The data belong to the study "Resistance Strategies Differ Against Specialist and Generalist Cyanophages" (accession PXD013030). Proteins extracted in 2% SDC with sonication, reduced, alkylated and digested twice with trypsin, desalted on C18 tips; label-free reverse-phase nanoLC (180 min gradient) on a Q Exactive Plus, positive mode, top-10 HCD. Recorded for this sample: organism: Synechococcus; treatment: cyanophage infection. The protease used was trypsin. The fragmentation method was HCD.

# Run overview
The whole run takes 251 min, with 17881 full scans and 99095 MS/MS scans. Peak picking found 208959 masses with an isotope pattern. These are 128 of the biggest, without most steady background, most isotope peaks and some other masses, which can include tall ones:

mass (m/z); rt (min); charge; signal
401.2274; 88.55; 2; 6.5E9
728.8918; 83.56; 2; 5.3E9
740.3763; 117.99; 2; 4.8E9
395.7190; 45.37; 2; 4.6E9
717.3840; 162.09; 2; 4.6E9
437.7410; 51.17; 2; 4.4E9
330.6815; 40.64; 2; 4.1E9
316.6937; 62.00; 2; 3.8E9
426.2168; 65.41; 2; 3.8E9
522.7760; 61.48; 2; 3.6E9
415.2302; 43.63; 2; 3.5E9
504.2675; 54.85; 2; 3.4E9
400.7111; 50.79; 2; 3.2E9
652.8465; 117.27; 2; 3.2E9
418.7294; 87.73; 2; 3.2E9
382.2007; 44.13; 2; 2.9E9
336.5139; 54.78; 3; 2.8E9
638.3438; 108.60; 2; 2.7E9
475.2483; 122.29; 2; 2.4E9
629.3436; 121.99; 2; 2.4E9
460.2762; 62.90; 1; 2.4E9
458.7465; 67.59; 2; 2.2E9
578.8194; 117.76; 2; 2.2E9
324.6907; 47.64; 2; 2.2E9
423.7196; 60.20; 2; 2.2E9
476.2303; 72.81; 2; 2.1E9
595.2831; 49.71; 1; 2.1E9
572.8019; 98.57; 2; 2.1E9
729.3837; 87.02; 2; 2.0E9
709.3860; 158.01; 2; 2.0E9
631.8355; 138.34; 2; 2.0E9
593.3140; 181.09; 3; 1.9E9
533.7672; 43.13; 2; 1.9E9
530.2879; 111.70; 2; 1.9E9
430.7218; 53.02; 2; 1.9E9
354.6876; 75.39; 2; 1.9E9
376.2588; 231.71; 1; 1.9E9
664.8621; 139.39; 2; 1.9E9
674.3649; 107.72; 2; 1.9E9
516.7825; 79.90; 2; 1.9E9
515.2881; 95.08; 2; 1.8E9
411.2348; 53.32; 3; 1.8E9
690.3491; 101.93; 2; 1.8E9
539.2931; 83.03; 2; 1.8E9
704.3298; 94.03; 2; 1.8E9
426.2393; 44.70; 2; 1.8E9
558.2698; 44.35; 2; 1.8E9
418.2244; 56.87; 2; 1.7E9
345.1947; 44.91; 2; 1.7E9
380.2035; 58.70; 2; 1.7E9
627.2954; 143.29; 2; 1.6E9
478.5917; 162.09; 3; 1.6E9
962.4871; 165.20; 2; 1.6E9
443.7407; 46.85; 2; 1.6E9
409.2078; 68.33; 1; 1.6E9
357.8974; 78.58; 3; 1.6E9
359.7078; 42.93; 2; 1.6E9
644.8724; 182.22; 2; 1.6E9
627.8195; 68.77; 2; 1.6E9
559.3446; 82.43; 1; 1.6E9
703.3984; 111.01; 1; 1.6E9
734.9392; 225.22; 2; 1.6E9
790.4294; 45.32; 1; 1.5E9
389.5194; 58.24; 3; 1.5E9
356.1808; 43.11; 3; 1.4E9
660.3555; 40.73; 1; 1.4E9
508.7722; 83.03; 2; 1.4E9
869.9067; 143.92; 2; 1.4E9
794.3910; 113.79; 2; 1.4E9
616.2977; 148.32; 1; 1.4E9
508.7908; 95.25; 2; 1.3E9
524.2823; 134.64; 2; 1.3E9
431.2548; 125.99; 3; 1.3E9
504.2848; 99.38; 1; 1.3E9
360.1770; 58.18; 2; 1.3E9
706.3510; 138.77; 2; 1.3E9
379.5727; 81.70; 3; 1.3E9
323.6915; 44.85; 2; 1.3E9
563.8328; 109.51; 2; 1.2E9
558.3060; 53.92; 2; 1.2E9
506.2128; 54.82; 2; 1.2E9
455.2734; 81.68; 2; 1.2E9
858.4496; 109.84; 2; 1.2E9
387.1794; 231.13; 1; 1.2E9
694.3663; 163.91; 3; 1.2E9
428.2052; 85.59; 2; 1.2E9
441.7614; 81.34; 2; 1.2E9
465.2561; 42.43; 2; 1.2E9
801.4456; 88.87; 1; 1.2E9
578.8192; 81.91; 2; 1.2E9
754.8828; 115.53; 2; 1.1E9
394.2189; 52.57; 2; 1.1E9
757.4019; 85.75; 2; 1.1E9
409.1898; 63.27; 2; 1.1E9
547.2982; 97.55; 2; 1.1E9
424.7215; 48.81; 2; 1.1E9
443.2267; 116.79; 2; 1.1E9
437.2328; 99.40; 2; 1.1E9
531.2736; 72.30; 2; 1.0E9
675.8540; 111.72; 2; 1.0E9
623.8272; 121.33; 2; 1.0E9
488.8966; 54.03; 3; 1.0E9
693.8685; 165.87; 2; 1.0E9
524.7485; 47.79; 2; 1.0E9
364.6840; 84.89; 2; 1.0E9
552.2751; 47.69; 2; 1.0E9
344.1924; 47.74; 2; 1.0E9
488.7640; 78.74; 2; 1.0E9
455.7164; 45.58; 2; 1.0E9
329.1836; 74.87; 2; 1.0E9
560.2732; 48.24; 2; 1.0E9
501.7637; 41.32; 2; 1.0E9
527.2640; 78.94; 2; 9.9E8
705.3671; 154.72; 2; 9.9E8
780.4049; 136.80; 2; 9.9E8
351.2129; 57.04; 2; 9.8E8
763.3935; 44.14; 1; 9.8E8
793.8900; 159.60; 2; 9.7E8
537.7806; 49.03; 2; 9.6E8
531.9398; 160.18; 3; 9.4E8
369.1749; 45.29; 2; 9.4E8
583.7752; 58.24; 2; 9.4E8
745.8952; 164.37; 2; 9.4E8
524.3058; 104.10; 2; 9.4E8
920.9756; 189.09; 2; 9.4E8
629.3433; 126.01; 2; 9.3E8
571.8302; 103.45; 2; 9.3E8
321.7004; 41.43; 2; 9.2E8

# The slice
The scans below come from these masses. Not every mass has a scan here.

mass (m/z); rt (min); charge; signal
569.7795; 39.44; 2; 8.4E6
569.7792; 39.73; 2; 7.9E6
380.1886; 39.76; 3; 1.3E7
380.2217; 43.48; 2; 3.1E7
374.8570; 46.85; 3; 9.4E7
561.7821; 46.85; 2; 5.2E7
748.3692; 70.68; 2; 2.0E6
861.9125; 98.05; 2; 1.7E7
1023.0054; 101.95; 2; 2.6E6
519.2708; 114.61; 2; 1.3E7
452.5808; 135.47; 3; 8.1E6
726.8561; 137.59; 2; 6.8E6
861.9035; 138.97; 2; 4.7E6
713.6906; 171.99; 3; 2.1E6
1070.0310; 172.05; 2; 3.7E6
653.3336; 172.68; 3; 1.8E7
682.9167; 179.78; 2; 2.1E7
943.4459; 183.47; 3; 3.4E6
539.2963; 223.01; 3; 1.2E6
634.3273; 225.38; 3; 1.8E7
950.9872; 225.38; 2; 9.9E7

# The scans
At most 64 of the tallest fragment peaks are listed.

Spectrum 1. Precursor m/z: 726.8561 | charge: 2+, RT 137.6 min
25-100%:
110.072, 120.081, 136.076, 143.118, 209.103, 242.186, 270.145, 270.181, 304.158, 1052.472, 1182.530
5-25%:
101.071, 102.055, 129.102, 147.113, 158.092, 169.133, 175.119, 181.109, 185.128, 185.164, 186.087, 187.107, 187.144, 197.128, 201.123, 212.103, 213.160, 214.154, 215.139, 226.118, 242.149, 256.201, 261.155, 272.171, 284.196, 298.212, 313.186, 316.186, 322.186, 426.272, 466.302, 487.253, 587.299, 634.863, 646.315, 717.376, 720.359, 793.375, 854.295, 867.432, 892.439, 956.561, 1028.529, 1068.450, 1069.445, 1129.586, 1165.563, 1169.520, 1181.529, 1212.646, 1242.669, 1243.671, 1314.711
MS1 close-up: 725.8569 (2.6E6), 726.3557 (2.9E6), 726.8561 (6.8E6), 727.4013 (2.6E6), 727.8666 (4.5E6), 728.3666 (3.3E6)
Identified fragments: 102.055 imm. E, 129.102 y1-H2O, 147.113 y1, 187.107 b2, 242.186 y2-H2O, 270.145 b3-H2O, 793.375 y7, 892.439 y8, 1052.472 y9, 1165.563 y10
Putative peptide: VSTIC(cam)VDEGMTLK
Match confidence: fairly high

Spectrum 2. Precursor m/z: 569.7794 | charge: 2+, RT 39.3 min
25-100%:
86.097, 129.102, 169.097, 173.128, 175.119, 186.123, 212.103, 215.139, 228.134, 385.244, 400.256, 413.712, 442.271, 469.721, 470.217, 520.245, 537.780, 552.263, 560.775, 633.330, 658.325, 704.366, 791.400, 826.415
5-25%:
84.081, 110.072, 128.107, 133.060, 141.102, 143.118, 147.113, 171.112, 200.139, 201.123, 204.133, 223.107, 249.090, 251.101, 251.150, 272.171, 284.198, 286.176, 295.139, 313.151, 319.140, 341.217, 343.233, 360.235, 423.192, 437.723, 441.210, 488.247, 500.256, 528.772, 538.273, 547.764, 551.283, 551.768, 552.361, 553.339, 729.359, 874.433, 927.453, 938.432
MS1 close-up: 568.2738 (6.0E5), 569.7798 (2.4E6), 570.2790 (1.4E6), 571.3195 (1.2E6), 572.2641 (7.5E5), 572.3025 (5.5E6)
Identified fragments: 84.081 imm. K-NH3, 173.128 a2, 175.119 y1, 201.123 b2, 360.235 y3, 437.723 y9-CH4SO++, 469.721 y9++, 488.247 y10-CH4SO++, 520.245 y10++, 537.780 precursor-CH4SO++, 560.775 precursor-H2O++, 633.330 y6, 704.366 y7, 791.400 y8, 874.433 y9-CH4SO, 938.432 y9
Putative peptide: VTM(ox)SAGTDGKR
Match confidence: high

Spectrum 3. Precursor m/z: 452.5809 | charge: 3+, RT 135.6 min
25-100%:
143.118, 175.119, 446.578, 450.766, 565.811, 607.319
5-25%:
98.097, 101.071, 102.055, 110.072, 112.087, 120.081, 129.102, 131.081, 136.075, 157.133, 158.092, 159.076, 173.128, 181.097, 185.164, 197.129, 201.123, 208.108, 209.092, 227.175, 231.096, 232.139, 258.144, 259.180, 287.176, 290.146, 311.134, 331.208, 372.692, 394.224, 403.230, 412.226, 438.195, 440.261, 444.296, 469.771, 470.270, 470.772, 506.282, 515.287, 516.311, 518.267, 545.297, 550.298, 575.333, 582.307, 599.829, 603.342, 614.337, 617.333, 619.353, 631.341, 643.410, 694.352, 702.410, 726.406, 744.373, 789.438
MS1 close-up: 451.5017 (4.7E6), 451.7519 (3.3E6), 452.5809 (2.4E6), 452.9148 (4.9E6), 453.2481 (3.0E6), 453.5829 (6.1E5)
Identified fragments: 101.071 a1, 102.055 imm. E, 112.087 imm. R-NH3, 158.092 y1-NH3, 175.119 y1, 208.108 b2-H2O, 209.092 b2-NH3, 227.175 internal-LL, 231.096 internal-TE, 290.146 y2, 394.224 y6++, 403.230 y3, 438.195 b4-H2O, 446.578 precursor-H2O+++, 450.766 y7++, 506.282 y8-H2O++, 515.287 y8++, 516.311 y4, 565.811 y9++, 582.307 b10-H2O++, 614.337 y10++, 631.341 y5
Putative peptide: QPTEIRDLLDR
Match confidence: high

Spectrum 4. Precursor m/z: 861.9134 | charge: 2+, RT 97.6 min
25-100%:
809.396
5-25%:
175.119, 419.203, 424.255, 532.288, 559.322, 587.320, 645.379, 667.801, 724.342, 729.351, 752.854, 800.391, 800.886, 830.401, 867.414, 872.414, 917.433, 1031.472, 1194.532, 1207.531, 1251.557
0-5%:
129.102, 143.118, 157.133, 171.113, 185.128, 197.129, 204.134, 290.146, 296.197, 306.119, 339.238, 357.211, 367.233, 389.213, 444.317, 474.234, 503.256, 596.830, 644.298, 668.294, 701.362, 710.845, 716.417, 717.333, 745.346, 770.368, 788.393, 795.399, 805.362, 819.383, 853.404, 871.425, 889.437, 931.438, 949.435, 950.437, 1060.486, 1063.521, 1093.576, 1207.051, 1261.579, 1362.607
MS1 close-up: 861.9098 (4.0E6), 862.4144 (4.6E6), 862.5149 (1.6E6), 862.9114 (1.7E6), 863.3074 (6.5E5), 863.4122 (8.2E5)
Identified fragments: 143.118 a2, 171.113 b2, 175.119 y1, 290.146 y2, 389.213 y3, 503.256 y4, 729.351 y6, 805.362 y14++, 830.401 y7, 917.433 y8, 1031.472 y9, 1194.532 y10, 1251.557 y11
Putative peptide: IGLM(cam)GYNSTPENVDR
Match confidence: low
Next best: (cam)-IGLMGYNSTPENVDR, very low
Localization is not certain.

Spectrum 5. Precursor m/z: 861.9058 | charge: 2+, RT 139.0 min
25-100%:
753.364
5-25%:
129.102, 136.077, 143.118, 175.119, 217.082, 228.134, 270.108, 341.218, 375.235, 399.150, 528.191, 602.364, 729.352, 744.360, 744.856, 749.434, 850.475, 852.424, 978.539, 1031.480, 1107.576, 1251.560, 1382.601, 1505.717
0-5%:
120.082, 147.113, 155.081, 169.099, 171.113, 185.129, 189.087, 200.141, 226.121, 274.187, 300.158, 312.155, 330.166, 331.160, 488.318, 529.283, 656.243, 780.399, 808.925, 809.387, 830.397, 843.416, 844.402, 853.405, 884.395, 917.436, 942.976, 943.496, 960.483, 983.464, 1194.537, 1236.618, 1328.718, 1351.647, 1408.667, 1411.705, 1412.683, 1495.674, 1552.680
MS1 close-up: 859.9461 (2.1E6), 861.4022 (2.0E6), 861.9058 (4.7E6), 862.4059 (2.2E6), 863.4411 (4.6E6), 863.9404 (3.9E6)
Identified fragments: 136.077 imm. Y, 143.118 a1, 171.113 b1, 175.119 y1, 200.141 a2, 228.134 b2, 341.218 b3, 529.283 b5, 729.352 y6, 830.397 y7, 917.436 y8, 1031.480 y9, 1194.537 y10, 1251.560 y11, 1382.601 y12, 1495.674 y13
Putative peptide: (cam)-IGLMGYNSTPENVDR
Match confidence: fairly high

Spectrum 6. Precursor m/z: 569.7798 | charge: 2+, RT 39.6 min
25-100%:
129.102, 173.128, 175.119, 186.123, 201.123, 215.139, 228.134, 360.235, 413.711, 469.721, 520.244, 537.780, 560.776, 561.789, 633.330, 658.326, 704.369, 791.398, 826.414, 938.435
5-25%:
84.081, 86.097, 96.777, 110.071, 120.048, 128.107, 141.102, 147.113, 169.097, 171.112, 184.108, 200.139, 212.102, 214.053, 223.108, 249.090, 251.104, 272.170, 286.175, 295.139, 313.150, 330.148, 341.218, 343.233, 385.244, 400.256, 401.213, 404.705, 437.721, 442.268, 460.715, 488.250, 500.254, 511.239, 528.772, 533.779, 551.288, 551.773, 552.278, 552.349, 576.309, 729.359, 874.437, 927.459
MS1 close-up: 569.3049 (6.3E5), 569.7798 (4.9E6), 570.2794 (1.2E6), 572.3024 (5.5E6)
Same precursor as scan 2 and at about the same time. Recurring here: that scan's y1, y3, y6, y7, y8, y9, y9++ and y10++.
Identified fragments: 84.081 imm. K-NH3, 173.128 a2, 175.119 y1, 186.123 internal-GK, 201.123 b2, 249.090 internal-TM(ox), 330.148 b3-H2O, 360.235 y3, 437.721 y9-CH4SO++, 460.715 y9-H2O++, 469.721 y9++, 511.239 y10-H2O++, 520.244 y10++, 537.780 precursor-CH4SO++, 560.776 precursor-H2O++, 576.309 y5, 633.330 y6, 704.369 y7, 791.398 y8, 874.437 y9-CH4SO, 938.435 y9
Putative peptide: VTM(ox)SAGTDGKR
Match confidence: high

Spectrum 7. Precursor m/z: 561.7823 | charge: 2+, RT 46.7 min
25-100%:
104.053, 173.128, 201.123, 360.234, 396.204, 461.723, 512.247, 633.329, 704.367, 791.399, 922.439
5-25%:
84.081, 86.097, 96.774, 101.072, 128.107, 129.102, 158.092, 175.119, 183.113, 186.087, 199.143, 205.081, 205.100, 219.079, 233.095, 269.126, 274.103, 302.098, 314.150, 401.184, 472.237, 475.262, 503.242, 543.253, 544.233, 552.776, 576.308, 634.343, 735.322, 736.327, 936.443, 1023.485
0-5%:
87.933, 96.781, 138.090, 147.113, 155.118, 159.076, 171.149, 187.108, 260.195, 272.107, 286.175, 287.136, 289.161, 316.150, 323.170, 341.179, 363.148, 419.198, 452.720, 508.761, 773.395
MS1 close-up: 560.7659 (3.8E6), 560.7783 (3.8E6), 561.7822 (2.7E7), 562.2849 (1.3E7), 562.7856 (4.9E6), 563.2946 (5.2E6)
Compared with scan 2, this peptide measures about 15.99 Da lighter. Shared peaks include that scan's b2, y1, y3, y6, y7 and y8. Shifted by that mass, divided by the ion's charge: that scan's y9 to 922.439, y9++ to 461.723, y10++ to 512.247.
Identified fragments: 84.081 imm. K-NH3, 104.053 imm. M, 158.092 y1-NH3, 159.076 internal-SA, 173.128 a2, 175.119 y1, 183.113 b2-H2O, 201.123 b2, 205.100 internal-TM-CO, 219.079 internal-MS, 233.095 internal-TM, 274.103 internal-GTD, 314.150 b3-H2O, 360.234 y3, 396.204 y8++, 401.184 b4-H2O, 419.198 b4, 452.720 y9-H2O++, 461.723 y9++, 475.262 y4, 503.242 y10-H2O++, 512.247 y10++, 552.776 precursor-H2O++, 576.308 y5, 633.329 y6, 704.367 y7, 773.395 y8-H2O, 791.399 y8, 922.439 y9, 1023.485 y10
Putative peptide: VTMSAGTDGKR
Match confidence: high

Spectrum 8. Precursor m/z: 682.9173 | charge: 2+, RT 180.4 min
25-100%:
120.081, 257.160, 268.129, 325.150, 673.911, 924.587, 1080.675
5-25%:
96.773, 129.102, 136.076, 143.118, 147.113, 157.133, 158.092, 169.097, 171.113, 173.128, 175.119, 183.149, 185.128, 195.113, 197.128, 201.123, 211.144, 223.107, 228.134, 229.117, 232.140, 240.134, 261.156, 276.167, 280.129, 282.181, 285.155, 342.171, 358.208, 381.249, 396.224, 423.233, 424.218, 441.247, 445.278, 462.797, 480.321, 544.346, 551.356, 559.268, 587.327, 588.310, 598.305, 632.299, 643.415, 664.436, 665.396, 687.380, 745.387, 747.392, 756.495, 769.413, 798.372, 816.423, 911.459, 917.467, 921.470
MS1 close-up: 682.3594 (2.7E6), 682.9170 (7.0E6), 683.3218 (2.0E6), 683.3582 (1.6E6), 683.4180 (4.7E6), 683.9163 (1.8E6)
Identified fragments: no assignments
Putative peptide: unknown

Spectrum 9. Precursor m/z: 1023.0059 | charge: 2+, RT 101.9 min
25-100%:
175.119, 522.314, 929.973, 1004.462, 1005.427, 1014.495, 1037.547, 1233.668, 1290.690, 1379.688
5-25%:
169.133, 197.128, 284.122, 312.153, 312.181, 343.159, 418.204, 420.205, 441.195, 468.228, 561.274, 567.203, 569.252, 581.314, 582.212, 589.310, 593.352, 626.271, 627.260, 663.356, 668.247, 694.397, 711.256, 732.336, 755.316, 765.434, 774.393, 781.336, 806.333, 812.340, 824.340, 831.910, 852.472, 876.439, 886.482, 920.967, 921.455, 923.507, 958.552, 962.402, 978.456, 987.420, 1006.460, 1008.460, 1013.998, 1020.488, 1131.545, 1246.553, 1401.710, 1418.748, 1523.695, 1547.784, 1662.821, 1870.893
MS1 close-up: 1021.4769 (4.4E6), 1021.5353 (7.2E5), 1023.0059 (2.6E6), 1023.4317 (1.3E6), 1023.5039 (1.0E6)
Identified fragments: 169.133 internal-PV-CO, 175.119 y1, 197.128 internal-PV, 284.122 b3, 312.153 internal-PVD, 312.181 y2, 441.195 internal-EPVD, 522.314 y4, 569.252 internal-PVDEQ, 593.352 y5, 627.260 b6, 694.397 y6, 755.316 b7, 765.434 y7, 774.393 y15++, 812.340 b8, 831.910 y16++, 852.472 y8, 920.967 y18-H2O++, 921.455 y18-NH3++, 923.507 y9, 929.973 y18++, 1008.460 b10, 1013.998 precursor-H2O++, 1014.495 precursor-NH3++, 1037.547 y10, 1233.668 y12, 1290.690 y13, 1401.710 y14-NH3, 1418.748 y14, 1523.695 b16, 1547.784 y15, 1662.821 y16, 1870.893 b19
Putative peptide: GEPVDEQGPVNASATAPIHR
Match confidence: high

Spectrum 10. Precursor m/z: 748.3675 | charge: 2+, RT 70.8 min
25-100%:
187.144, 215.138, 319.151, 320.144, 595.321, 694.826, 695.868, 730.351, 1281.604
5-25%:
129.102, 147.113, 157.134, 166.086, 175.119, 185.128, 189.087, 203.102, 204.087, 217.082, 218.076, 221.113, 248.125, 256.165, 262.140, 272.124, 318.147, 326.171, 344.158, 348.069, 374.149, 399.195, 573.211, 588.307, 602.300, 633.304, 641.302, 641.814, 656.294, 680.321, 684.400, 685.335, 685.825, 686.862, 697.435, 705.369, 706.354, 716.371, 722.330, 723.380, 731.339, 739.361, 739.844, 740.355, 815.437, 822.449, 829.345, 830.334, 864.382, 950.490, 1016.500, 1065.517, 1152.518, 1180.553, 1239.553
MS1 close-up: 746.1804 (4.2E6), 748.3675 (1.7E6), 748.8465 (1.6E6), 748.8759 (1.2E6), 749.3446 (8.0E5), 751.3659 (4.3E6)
Identified fragments: 129.102 y1-H2O, 147.113 y1, 187.144 a2, 215.138 b2, 262.140 y2, 399.195 y3, 595.321 y5, 641.302 y11++, 656.294 b6-H2O, 705.369 y6-H2O, 706.354 y6-NH3, 723.380 y6, 739.361 precursor-H2O++, 822.449 y7, 950.490 y8, 1065.517 y9, 1180.553 y10, 1281.604 y11
Putative peptide: TLTDDQVQPVHDK
Match confidence: fairly high

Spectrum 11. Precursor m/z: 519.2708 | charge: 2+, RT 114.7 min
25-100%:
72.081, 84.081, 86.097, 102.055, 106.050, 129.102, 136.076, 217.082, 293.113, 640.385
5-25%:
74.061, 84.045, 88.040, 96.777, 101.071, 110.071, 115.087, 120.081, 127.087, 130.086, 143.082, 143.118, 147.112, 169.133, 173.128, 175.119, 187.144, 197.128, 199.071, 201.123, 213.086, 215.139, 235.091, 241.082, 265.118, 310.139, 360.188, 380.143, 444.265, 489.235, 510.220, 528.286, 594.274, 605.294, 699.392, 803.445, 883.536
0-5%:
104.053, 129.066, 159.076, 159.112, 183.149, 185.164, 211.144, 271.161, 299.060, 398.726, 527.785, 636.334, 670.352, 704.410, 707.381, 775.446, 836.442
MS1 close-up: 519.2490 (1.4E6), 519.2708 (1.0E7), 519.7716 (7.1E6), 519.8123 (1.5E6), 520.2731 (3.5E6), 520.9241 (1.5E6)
Identified fragments: 72.081 imm. V, 84.045 imm. E-H2O, 84.081 imm. K-NH3, 86.097 imm. L/I, 88.040 y1-H2O, 102.055 imm. E, 104.053 imm. M, 106.050 y1, 136.076 imm. Y, 169.133 internal-PV-CO, 183.149 internal-LP-CO, 197.128 internal-PV, 211.144 internal-LP, 217.082 y2-H2O, 235.091 y2, 265.118 internal-YE-CO, 271.161 b5++, 293.113 internal-YE, 360.188 internal-PVY, 380.143 y3-H2O, 444.265 b4, 489.235 internal-PVYE, 594.274 y5, 640.385 b6, 775.446 a7, 803.445 b7
Putative peptide: KAMLPVYES
Match confidence: high

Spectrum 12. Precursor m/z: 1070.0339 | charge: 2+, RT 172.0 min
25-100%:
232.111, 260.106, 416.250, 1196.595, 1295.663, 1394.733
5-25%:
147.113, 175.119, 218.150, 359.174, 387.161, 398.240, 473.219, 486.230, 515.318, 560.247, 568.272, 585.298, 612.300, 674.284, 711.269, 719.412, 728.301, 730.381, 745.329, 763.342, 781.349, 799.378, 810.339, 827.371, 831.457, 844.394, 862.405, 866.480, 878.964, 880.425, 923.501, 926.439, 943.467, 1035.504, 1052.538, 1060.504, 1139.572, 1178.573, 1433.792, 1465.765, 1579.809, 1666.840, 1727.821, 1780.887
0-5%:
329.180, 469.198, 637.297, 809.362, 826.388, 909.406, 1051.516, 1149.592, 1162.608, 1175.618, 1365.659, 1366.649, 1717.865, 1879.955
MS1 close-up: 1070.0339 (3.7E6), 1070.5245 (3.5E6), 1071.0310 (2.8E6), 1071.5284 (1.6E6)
Identified fragments: 147.113 y1, 218.150 y2, 232.111 a2, 260.106 b2, 359.174 b3, 387.161 internal-NSNA, 398.240 y4-H2O, 416.250 y4, 473.219 b4, 515.318 y5, 560.247 b5, 719.412 y7, 728.301 b7-NH3, 745.329 b7, 826.388 b8-H2O, 827.371 b8-NH3, 844.394 b8, 866.480 y8, 923.501 y9, 926.439 b9-NH3, 943.467 b9, 1035.504 y10-NH3, 1052.538 y10, 1139.572 y11, 1178.573 y12-H2O, 1196.595 y12, 1295.663 y13, 1394.733 y14, 1465.765 y15, 1579.809 y16, 1666.840 y17, 1780.887 y18, 1879.955 y19
Putative peptide: C(cam)VVNSNAVVGSEGFGFVPTAK
Match confidence: high

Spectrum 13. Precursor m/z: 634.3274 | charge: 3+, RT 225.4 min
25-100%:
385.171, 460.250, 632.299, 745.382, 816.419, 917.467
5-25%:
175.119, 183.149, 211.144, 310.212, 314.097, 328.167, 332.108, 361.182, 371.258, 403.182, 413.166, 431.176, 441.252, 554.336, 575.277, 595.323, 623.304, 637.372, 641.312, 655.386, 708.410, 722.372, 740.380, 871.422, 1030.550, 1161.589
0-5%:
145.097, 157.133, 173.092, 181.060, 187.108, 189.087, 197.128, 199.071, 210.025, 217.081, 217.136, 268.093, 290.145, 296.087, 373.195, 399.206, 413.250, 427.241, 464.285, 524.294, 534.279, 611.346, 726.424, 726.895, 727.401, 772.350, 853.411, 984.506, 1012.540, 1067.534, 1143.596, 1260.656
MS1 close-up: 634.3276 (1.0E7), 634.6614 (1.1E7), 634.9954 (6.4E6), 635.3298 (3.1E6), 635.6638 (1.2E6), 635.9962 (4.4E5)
Identified fragments: 145.097 internal-TA-CO, 173.092 internal-TA, 175.119 y1, 183.149 internal-PI-CO, 189.087 a2, 197.128 internal-VP, 199.071 b2-H2O, 211.144 internal-PI, 217.081 b2, 290.145 y2, 310.212 internal-VPI, 314.097 b3-H2O, 332.108 b3, 361.182 y3, 373.195 y7++, 403.182 a4, 413.166 b4-H2O, 431.176 b4, 441.252 internal-PIVM, 460.250 y4, 554.336 internal-PIVML, 575.277 y5, 623.304 b6-H2O, 632.299 y6, 641.312 b6, 655.386 internal-PIVMLT, 722.372 b7-H2O, 726.895 y14-H2O++, 727.401 y14-H2O++ M+1, 740.380 b7, 745.382 y7, 816.419 y8, 853.411 b8-H2O, 871.422 b8, 917.467 y9, 984.506 b9, 1012.540 y10-H2O, 1030.550 y10, 1067.534 b10-H2O, 1161.589 y11, 1260.656 y12
Putative peptide: ESDVPIVMLTALGDVADR
Match confidence: high

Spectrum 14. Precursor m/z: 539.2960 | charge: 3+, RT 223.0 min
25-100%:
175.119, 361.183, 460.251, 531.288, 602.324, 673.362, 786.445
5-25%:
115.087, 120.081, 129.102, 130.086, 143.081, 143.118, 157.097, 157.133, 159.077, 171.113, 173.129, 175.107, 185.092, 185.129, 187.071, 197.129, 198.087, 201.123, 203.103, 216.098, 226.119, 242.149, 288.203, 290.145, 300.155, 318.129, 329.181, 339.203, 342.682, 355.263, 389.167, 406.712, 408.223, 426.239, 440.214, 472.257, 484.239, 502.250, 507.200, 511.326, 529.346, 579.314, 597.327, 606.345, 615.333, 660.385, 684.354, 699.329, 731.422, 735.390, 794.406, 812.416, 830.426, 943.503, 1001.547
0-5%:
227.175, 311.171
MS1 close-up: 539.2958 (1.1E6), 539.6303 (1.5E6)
Identified fragments: 115.087 internal-AA-CO, 143.081 internal-AA, 143.118 internal-AV-CO, 157.133 internal-AL-CO, 159.077 internal-DA-CO, 171.113 internal-AV, 173.129 internal-LS-CO, 175.107 a2, 175.119 y1, 185.092 b2-H2O, 185.129 internal-AL, 187.071 internal-DA, 198.087 internal-SQ-H2O, 201.123 internal-LS, 203.103 b2, 216.098 internal-SQ, 227.175 internal-LL, 242.149 internal-QL, 290.145 y2, 300.155 internal-DAL, 311.171 internal-LSQ-H2O, 318.129 b3, 329.181 internal-LSQ, 361.183 y3, 389.167 b4, 460.251 y4, 484.239 b5-H2O, 502.250 b5, 531.288 y5, 597.327 b6-H2O, 602.324 y6, 615.333 b6, 673.362 y7, 684.354 b7-H2O, 786.445 y8, 812.416 b8-H2O, 830.426 b8, 943.503 b9
Putative peptide: TTDALLSQLAAAVADR
Match confidence: high

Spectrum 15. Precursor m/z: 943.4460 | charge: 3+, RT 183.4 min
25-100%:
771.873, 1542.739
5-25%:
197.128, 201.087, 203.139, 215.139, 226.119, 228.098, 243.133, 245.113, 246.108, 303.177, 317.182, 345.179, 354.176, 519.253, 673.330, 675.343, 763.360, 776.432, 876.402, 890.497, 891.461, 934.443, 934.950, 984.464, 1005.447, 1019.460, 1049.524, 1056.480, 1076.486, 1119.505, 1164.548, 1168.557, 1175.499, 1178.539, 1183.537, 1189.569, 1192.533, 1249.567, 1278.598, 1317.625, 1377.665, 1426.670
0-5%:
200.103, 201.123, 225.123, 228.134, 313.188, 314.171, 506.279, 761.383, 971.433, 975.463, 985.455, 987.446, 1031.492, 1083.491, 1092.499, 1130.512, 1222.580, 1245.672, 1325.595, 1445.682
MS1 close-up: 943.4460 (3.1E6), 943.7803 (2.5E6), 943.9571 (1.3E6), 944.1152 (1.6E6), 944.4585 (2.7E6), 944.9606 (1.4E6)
Identified fragments: 203.139 y2, 314.171 y3-H2O, 776.432 b7, 891.461 b8, 975.463 b19-H2O++, 984.464 b19++, 1019.460 b20-NH3++, 1049.524 b10, 1083.491 b21-H2O++, 1092.499 b21++, 1119.505 b22-NH3++, 1164.548 b11, 1183.537 b23-H2O++, 1192.533 b23++, 1278.598 b13, 1377.665 b14
Putative peptide: KVNYTGIDGTDGGVNTNNFSEAELELA
Match confidence: fairly high

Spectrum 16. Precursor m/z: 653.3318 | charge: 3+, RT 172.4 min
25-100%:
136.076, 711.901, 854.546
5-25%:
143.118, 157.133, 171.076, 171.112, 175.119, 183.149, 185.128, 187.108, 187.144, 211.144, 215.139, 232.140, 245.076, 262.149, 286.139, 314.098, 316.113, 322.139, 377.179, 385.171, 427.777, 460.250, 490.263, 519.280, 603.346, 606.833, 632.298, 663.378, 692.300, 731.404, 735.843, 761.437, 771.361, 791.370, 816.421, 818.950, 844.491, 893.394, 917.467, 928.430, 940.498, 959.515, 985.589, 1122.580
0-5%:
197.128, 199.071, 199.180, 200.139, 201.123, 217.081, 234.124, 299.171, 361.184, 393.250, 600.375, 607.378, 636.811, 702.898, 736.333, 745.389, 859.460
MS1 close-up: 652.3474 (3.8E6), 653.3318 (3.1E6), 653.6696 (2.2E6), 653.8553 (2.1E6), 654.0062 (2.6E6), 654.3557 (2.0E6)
Identified fragments: 175.119 y1, 199.071 b2-H2O, 217.081 b2, 314.098 b3-H2O, 361.184 y3, 460.250 y4, 632.298 y6, 745.389 y7, 816.421 y8, 917.467 y9
Putative peptide: ESDVPIVM(cam)LTALGDVADR
Match confidence: very low

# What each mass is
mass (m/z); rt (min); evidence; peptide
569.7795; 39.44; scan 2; VTM(ox)SAGTDGKR
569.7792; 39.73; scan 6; VTM(ox)SAGTDGKR
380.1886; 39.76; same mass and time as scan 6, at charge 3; VTM(ox)SAGTDGKR
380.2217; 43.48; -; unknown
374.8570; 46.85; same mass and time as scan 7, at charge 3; VTMSAGTDGKR
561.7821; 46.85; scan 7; VTMSAGTDGKR
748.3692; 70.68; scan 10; TLTDDQVQPVHDK
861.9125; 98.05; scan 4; IGLM(cam)GYNSTPENVDR (uncertain)
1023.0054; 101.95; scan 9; GEPVDEQGPVNASATAPIHR
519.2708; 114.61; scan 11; KAMLPVYES
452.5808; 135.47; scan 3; QPTEIRDLLDR
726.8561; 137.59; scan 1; VSTIC(cam)VDEGMTLK
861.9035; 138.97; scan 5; (cam)-IGLMGYNSTPENVDR
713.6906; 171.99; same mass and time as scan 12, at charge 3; C(cam)VVNSNAVVGSEGFGFVPTAK
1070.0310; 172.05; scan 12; C(cam)VVNSNAVVGSEGFGFVPTAK
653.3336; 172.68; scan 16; ESDVPIVM(cam)LTALGDVADR (only a guess)
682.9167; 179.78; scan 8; unknown
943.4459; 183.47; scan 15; KVNYTGIDGTDGGVNTNNFSEAELELA
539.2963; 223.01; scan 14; TTDALLSQLAAAVADR
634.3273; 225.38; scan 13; ESDVPIVMLTALGDVADR
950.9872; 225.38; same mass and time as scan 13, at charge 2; ESDVPIVMLTALGDVADR